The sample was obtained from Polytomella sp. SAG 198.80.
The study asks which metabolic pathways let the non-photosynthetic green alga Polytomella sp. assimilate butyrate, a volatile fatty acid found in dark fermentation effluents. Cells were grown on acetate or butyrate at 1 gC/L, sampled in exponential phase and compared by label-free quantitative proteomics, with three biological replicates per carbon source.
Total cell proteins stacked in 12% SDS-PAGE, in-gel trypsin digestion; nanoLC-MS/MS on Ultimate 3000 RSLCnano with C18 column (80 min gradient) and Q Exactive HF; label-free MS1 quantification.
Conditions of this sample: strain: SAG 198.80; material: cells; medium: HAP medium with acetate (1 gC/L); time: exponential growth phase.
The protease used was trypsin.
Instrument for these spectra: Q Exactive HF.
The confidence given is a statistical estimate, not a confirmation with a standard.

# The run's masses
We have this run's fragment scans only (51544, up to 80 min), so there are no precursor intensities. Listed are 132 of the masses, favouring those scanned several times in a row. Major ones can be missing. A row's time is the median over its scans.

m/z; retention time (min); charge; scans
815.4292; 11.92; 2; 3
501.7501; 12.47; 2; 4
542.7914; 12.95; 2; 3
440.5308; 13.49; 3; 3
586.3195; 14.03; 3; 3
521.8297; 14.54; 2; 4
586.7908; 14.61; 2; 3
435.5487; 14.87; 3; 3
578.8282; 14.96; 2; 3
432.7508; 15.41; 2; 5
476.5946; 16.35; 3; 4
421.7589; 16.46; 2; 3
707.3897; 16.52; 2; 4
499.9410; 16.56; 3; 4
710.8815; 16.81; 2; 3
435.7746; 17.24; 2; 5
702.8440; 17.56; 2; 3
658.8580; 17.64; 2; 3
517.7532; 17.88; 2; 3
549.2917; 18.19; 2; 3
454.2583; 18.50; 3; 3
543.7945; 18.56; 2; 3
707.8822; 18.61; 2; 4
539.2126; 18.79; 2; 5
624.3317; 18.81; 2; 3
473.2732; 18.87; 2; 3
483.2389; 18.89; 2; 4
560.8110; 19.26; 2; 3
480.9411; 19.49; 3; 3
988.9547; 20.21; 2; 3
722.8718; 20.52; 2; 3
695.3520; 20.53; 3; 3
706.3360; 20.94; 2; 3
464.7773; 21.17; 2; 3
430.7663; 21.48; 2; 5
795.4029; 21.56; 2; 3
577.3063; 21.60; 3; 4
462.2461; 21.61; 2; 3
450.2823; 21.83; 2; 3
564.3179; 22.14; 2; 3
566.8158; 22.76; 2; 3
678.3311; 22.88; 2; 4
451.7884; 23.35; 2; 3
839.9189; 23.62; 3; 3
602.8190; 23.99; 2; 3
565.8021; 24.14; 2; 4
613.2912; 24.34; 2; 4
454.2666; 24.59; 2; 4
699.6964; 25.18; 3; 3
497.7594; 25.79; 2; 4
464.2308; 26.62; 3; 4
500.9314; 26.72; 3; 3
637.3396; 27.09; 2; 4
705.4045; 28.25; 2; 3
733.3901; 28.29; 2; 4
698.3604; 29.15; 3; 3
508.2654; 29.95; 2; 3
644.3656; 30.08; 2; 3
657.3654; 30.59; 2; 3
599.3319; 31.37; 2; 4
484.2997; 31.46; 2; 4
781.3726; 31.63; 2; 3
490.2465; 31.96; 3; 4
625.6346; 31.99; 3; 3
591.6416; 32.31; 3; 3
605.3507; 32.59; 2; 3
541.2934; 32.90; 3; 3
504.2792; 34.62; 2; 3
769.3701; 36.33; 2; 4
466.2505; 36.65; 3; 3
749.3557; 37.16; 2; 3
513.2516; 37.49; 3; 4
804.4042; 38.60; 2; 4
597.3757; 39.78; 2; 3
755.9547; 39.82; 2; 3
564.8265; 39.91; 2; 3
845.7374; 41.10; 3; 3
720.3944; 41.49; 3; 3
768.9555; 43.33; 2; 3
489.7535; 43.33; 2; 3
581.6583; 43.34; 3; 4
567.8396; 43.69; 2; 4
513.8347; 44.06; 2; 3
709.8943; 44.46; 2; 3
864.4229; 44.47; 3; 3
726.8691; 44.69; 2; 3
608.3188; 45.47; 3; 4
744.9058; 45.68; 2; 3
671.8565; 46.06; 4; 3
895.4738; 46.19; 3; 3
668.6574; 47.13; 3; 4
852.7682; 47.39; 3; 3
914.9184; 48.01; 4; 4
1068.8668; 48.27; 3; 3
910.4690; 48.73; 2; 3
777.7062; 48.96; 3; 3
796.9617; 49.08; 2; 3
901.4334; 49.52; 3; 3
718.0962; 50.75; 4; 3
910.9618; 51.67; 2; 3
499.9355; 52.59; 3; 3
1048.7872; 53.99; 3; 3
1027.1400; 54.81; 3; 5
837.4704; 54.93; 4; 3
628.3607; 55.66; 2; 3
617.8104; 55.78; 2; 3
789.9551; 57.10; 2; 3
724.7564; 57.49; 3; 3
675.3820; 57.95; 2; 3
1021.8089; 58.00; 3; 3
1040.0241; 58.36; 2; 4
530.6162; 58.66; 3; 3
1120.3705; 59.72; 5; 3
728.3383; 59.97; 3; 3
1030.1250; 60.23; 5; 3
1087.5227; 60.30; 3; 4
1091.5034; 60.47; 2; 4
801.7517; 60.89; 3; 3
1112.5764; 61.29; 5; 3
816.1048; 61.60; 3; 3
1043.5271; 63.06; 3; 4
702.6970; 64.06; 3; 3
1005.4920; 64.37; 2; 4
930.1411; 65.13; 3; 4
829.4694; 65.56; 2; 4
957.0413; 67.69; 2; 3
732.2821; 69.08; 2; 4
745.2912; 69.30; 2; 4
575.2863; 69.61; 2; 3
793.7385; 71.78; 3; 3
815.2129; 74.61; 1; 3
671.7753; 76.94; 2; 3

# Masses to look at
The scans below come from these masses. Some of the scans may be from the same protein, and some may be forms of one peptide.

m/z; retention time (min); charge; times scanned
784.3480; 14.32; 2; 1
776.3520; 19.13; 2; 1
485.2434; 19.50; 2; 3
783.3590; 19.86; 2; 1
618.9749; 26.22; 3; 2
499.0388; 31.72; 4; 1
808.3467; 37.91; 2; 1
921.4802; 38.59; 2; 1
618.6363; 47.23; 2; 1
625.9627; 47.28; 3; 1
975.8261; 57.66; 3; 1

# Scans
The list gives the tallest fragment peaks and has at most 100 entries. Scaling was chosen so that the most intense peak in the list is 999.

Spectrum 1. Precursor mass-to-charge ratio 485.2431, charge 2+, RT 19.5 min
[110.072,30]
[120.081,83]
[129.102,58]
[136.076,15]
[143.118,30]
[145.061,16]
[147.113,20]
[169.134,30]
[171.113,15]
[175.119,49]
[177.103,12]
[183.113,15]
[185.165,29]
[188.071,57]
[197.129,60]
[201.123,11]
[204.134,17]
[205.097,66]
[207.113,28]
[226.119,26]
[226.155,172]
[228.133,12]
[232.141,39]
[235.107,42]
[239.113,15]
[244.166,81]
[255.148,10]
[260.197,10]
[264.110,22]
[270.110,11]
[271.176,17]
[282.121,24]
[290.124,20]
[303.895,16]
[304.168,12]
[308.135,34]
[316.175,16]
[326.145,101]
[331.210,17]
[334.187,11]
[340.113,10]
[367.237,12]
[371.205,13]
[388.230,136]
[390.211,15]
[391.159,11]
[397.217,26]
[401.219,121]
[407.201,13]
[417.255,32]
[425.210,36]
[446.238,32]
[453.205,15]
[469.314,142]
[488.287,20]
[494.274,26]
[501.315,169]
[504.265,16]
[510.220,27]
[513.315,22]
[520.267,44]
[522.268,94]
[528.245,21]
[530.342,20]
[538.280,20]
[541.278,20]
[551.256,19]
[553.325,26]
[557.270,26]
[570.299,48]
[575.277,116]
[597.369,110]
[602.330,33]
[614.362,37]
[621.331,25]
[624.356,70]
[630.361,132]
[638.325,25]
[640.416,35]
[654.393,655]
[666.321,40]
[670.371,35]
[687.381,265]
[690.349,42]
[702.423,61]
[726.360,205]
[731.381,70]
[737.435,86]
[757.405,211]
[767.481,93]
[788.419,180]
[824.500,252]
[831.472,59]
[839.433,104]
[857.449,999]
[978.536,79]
ID: GSVSTHPVW
How sure: good
Next best: none
Fragment matches: 205.097 (y1+) | 304.168 (y2+) | 401.219 (y3+) | 538.280 (y4+) | 726.360 (y6+) | 145.061 (b2+) | 666.321 (b7+) | 520.267 (y4-H2O+) | 226.119 (b3-H2O+) | 551.256 (b6-H2O+) | 638.325 (a7+) | 110.072 (immonium H)

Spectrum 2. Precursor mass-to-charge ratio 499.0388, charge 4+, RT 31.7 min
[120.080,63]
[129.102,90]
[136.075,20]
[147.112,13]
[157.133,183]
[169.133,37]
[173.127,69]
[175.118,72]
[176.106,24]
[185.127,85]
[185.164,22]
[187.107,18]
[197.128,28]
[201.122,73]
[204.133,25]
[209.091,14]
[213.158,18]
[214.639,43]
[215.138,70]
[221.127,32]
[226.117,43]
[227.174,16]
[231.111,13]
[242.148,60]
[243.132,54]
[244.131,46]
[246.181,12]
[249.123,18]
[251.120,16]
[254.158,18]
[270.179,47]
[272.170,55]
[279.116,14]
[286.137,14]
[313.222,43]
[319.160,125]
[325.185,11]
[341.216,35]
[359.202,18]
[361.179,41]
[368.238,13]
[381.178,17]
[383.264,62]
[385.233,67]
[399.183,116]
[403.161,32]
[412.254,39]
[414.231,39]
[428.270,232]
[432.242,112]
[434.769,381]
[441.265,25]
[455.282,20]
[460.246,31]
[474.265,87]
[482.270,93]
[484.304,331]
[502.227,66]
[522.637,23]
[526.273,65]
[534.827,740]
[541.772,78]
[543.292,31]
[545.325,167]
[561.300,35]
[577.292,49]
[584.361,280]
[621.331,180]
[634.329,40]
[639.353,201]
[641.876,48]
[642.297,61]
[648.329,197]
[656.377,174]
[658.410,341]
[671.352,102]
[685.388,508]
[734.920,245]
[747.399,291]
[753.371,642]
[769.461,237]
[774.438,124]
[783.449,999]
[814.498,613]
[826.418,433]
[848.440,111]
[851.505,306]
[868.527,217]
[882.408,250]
ID: ALDKPVSDVTVVILDRPR
How sure: firm
Next best: none
Fragment matches: 175.118 (y1+) | 272.170 (y2+) | 428.270 (y3+) | 214.639 (y3++) | 543.292 (y4+) | 656.377 (y5+) | 769.461 (y6+) | 385.233 (y6++) | 868.527 (y7+) | 434.769 (y7++) | 484.304 (y8++) | 534.827 (y9++) | 584.361 (y10++) | 641.876 (y11++) | 685.388 (y12++) | 734.920 (y13++) | 522.637 (y14+++) | 185.127 (b2+) | 826.418 (b8+) | 783.449 (b15++) | 254.158 (y2-H2O+) | 526.273 (y4-NH3+) | 639.353 (y5-NH3+) | 851.505 (y7-NH3+) | 774.438 (b15-H2O++) | 157.133 (a2+) | 169.133 (internal-PV-CO) | 173.127 (internal-VT-CO) | 185.164 (internal-VI-CO) | 187.107 (internal-VS) | 197.128 (internal-PV) | 201.122 (internal-VT) | 213.158 (internal-VI) | 227.174 (internal-IL) | 399.183 (internal-PVSD) | 412.254 (internal-KPVS) | 441.265 (internal-VILD) | 482.270 (internal-LDRP)

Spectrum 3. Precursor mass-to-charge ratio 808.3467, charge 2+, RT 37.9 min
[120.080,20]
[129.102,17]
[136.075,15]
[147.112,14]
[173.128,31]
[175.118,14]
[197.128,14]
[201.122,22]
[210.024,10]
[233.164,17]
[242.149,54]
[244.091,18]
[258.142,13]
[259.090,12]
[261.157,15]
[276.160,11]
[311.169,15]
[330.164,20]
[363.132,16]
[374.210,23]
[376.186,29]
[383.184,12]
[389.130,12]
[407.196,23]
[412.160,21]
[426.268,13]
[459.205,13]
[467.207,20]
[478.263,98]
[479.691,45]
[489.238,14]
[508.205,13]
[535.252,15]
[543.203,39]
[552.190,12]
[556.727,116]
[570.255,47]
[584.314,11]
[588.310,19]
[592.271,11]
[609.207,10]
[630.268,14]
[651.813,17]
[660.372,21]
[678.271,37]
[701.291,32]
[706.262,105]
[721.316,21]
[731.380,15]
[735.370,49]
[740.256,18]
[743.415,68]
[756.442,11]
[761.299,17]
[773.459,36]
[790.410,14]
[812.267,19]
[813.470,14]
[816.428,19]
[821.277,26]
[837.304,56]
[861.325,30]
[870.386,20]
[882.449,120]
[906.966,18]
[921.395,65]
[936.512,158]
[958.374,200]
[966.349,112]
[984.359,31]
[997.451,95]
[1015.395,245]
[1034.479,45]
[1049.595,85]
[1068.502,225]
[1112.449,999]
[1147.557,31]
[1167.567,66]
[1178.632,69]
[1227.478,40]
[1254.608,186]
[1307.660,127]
ID: GALFDPGPC(cam)MYMEK
How sure: firm
Next best: none
Fragment matches: 147.112 (y1+) | 407.196 (y3+) | 570.255 (y4+) | 701.291 (y5+) | 861.325 (y6+) | 958.374 (y7+) | 479.691 (y7++) | 1015.395 (y8+) | 508.205 (y8++) | 1112.449 (y9+) | 556.727 (y9++) | 1227.478 (y10+) | 242.149 (b3+) | 129.102 (y1-H2O+) | 258.142 (y2-H2O+) | 233.164 (internal-LF-CO) | 261.157 (internal-LF) | 376.186 (internal-LFD) | 389.130 (internal-PC(cam)M) | 412.160 (internal-PGPC(cam)) | 543.203 (internal-PGPC(cam)M) | 552.190 (internal-PC(cam)MY) | 706.262 (internal-PGPC(cam)MY) | 812.267 (internal-PC(cam)MYME) | 120.080 (immonium F) | 136.075 (immonium Y)

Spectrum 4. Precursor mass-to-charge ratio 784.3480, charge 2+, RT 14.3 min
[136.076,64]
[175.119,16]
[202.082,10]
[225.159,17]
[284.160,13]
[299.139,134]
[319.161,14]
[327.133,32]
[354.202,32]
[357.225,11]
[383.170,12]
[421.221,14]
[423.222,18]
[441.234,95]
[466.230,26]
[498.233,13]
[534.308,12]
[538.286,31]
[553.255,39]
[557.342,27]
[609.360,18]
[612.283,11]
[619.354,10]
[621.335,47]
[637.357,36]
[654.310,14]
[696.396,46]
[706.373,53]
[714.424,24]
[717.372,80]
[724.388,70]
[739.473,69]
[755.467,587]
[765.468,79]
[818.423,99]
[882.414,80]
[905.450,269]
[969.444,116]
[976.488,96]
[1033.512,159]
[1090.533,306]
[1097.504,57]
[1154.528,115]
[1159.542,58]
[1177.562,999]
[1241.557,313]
ID: YYSGGASTC(cam)SIVM(ox)R
How sure: firm
Next best: none
Fragment matches: 175.119 (y1+) | 421.221 (y3+) | 534.308 (y4+) | 621.335 (y5+) | 882.414 (y7+) | 969.444 (y8+) | 1097.504 (y10+) | 1154.528 (y11+) | 1241.557 (y12+) | 327.133 (b2+) | 357.225 (y3-CH4SO+) | 557.342 (y5-CH4SO+) | 717.372 (y6-CH4SO+) | 905.450 (y8-CH4SO+) | 976.488 (y9-CH4SO+) | 1033.512 (y10-CH4SO+) | 1090.533 (y11-CH4SO+) | 1177.562 (y12-CH4SO+) | 612.283 (y12-H2O++) | 299.139 (a2+) | 202.082 (internal-SGG) | 136.076 (immonium Y)

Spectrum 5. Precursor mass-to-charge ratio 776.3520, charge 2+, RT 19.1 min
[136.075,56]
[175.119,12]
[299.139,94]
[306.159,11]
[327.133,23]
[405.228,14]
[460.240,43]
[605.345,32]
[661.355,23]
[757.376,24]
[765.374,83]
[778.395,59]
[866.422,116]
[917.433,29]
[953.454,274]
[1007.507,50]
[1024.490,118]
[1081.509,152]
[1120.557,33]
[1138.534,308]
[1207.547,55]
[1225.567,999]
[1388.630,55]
Compared with scan 4, this peptide measures about 15.99 Da lighter. The peaks in common include that scan's b2+ and y1+. Shifted by that mass: scan 4's y3+ to 405.228, y5+ to 605.345, y7+ to 866.422, y8+ to 953.454, y10+ to 1081.509.
ID: YYSGGASTC(cam)SIVMR
How sure: firm
Next best: none
Fragment matches: 175.119 (y1+) | 306.159 (y2+) | 405.228 (y3+) | 605.345 (y5+) | 765.374 (y6+) | 866.422 (y7+) | 953.454 (y8+) | 1024.490 (y9+) | 1081.509 (y10+) | 1138.534 (y11+) | 1225.567 (y12+) | 1388.630 (y13+) | 327.133 (b2+) | 1207.547 (y12-H2O+) | 299.139 (a2+) | 136.075 (immonium Y)

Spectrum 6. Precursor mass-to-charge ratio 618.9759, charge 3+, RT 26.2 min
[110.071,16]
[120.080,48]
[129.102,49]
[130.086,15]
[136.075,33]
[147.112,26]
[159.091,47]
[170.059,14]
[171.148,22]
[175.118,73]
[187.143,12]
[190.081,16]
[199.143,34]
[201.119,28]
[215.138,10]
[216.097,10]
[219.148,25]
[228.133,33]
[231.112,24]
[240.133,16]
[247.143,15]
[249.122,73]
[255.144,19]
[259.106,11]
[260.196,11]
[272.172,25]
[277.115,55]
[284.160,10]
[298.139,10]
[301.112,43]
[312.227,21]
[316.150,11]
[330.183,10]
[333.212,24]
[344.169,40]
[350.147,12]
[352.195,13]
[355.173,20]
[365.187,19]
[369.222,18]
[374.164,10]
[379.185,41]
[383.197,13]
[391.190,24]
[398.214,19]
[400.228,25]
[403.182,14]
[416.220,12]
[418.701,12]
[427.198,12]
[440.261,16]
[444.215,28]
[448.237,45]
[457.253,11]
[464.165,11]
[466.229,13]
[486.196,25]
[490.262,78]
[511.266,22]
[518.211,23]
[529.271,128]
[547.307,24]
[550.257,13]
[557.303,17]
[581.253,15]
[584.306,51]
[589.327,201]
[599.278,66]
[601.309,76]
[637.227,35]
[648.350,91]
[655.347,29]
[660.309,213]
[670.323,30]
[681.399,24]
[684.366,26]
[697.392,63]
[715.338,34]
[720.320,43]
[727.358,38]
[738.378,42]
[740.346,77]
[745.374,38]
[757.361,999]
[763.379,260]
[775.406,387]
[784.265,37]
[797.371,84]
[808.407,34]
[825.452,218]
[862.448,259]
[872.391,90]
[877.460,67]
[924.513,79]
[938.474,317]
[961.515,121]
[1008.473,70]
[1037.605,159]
ID: WGKPSVTNLDPMEQPR
How sure: firm
Next best: none
Fragment matches: 175.118 (y1+) | 272.172 (y2+) | 400.228 (y3+) | 529.271 (y4+) | 660.309 (y5+) | 757.361 (y6+) | 379.185 (y6++) | 872.391 (y7+) | 550.257 (y9++) | 655.347 (b6+) | 255.144 (y2-NH3+) | 383.197 (y3-NH3+) | 355.173 (b3-NH3+) | 284.160 (internal-PSV) | 486.196 (internal-PMEQ) | 159.091 (immonium W)

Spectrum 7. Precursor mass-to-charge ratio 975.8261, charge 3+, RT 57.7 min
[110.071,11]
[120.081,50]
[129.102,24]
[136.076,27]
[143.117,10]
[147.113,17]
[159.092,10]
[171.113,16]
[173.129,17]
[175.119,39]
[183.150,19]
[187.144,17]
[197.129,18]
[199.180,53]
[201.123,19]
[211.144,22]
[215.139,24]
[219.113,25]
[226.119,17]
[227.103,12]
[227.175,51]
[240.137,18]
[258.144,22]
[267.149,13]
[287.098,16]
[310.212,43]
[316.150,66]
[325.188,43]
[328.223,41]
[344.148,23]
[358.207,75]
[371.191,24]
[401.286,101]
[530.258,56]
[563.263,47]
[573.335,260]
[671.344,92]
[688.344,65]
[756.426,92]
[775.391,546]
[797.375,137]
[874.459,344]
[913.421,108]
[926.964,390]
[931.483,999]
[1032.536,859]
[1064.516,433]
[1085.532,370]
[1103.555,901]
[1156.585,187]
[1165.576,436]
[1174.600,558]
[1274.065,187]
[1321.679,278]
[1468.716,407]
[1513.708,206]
ID: ILTIDDLC(cam)KGNDVFFAATGVSDGDLLR
How sure: firm
Next best: none
Fragment matches: 175.119 (y1+) | 401.286 (y3+) | 573.335 (y5+) | 775.391 (y7+) | 874.459 (y8+) | 931.483 (y9+) | 1032.536 (y10+) | 1103.555 (y11+) | 1174.600 (y12+) | 1321.679 (y13+) | 1468.716 (y14+) | 227.175 (b2+) | 328.223 (b3+) | 671.344 (y6-NH3+) | 1156.585 (y12-H2O+) | 310.212 (b3-H2O+) | 199.180 (a2+) | 187.144 (internal-LT-CO) | 197.129 (internal-LT-H2O) | 215.139 (internal-LT) | 219.113 (internal-FA) | 258.144 (internal-TGV) | 287.098 (internal-GND) | 344.148 (internal-IDD) | 120.081 (immonium F)

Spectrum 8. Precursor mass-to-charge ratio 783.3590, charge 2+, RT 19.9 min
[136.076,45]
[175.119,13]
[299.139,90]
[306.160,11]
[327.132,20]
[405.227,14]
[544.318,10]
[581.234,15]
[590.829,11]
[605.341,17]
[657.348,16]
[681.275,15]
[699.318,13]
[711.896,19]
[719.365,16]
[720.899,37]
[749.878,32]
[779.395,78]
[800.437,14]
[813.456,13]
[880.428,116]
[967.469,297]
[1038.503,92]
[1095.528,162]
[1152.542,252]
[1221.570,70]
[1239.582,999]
Against scan 5, this peptide measures about 14.01 Da heavier. Shared peaks include scan 5's b2+, y1+, y2+, y3+ and y5+. Moved by the same mass: scan 5's y6+ to 779.395, y7+ to 880.428, y8+ to 967.469, y9+ to 1038.503, y10+ to 1095.528.
ID: YYSGGASTC(pam)SIVMR
How sure: good
Next best: none
Fragment matches: 175.119 (y1+) | 306.160 (y2+) | 405.227 (y3+) | 605.341 (y5+) | 779.395 (y6+) | 880.428 (y7+) | 967.469 (y8+) | 1038.503 (y9+) | 1095.528 (y10+) | 1152.542 (y11+) | 1239.582 (y12+) | 327.132 (b2+) | 1221.570 (y12-H2O+) | 581.234 (b6-H2O+) | 299.139 (a2+) | 136.076 (immonium Y)

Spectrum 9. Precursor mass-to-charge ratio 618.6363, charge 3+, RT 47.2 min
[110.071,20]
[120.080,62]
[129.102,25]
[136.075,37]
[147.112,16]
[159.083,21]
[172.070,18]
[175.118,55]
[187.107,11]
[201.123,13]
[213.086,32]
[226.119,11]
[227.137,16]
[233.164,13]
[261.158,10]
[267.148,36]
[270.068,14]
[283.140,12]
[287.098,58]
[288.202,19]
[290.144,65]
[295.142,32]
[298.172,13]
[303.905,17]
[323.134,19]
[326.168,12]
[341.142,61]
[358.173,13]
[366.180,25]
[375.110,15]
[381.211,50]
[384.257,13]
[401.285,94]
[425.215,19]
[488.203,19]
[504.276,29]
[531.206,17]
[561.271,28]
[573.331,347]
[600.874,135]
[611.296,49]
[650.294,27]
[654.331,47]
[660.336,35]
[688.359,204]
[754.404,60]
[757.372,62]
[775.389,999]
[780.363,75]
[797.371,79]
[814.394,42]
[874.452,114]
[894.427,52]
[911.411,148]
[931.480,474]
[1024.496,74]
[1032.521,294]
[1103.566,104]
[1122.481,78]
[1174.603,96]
Compared with scan 7, this peptide measures about 1071.57 Da lighter. Recurring here: scan 7's y3+, y5+, y7+, y8+, y9+, y10+, y11+ and y12+.
ID: GNDVFFAATGVSDGDLLR
How sure: firm
Next best: none
Fragment matches: 175.118 (y1+) | 288.202 (y2+) | 401.285 (y3+) | 573.331 (y5+) | 688.359 (y6+) | 775.389 (y7+) | 874.452 (y8+) | 931.480 (y9+) | 1032.521 (y10+) | 1103.566 (y11+) | 1174.603 (y12+) | 172.070 (b2+) | 287.098 (b3+) | 384.257 (y3-NH3+) | 757.372 (y7-H2O+) | 270.068 (b3-NH3+) | 187.107 (internal-VS) | 267.148 (internal-FF-CO) | 295.142 (internal-FF) | 366.180 (internal-FFA) | 375.110 (internal-SDGD) | 120.080 (immonium F)

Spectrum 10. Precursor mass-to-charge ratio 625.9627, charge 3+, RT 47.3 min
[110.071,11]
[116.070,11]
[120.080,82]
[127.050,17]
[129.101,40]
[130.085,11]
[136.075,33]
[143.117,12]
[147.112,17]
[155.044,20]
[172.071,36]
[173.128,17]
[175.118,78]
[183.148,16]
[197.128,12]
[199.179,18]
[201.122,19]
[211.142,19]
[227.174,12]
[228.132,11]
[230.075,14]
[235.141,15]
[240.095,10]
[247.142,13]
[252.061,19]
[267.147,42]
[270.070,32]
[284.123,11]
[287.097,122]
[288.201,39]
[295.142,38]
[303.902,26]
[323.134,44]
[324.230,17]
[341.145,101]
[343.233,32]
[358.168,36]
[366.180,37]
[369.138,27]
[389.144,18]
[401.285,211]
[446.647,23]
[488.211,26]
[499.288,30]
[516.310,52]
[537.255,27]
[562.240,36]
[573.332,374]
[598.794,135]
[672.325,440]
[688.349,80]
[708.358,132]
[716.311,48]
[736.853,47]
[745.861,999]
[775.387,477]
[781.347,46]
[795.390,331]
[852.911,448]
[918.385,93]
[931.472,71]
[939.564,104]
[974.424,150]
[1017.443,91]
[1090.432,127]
ID: no peptide assigned

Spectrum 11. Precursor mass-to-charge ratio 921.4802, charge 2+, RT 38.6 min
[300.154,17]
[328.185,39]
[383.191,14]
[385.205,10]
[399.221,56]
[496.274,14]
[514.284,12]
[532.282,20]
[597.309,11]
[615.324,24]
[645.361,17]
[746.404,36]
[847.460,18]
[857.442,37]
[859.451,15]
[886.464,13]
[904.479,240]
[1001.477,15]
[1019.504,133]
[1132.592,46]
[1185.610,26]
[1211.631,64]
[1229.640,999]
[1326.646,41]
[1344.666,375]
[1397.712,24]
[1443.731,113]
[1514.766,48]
ID: VDIAVDPLDGTTLTAQGR
How sure: firm
Next best: none
Fragment matches: 532.282 (y5+) | 645.361 (y6+) | 746.404 (y7+) | 847.460 (y8+) | 904.479 (y9+) | 1019.504 (y10+) | 1132.592 (y11+) | 1229.640 (y12+) | 615.324 (y12++) | 1344.666 (y13+) | 1443.731 (y14+) | 1514.766 (y15+) | 328.185 (b3+) | 399.221 (b4+) | 886.464 (y9-H2O+) | 1211.631 (y12-H2O+) | 1326.646 (y13-H2O+) | 300.154 (internal-DIA) | 383.191 (internal-AVDP)

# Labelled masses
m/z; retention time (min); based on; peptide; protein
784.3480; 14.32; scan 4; YYSGGASTC(cam)SIVM(ox)R; Fructose-bisphosphatase (A0A7S0V5S2)
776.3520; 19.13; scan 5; YYSGGASTC(cam)SIVMR; Fructose-bisphosphatase (A0A7S0V5S2)
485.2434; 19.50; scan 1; GSVSTHPVW; Fructose-bisphosphatase (A0A7S0V5S2)
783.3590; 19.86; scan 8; YYSGGASTC(pam)SIVMR; Fructose-bisphosphatase (A0A7S0V5S2)
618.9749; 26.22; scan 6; WGKPSVTNLDPMEQPR; Fructose-bisphosphatase (A0A7S0V5S2)
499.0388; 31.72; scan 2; ALDKPVSDVTVVILDRPR; Fructose-bisphosphatase (A0A7S0V5S2)
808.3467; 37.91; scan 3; GALFDPGPC(cam)MYMEK; Fructose-bisphosphatase (A0A7S0V5S2)
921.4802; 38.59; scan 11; VDIAVDPLDGTTLTAQGR; Fructose-bisphosphatase (A0A7S0V5S2)
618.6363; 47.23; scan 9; GNDVFFAATGVSDGDLLR; Fructose-bisphosphatase (A0A7S0V5S2)
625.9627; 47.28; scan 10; unknown; -
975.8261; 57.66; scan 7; ILTIDDLC(cam)KGNDVFFAATGVSDGDLLR; Fructose-bisphosphatase (A0A7S0V5S2)

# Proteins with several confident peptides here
- Scans 1, 2, 3, 4, 5, 6, 7, 8, 9 and 11: 8 peptides of Fructose-bisphosphatase (PPAR00522_LOCUS13262, A0A7S0V5S2, Polytomella parva). These scans cover residues 55-72, 85-98, 126-143, 230-256, 260-273 and 288-312 of its 312 residues.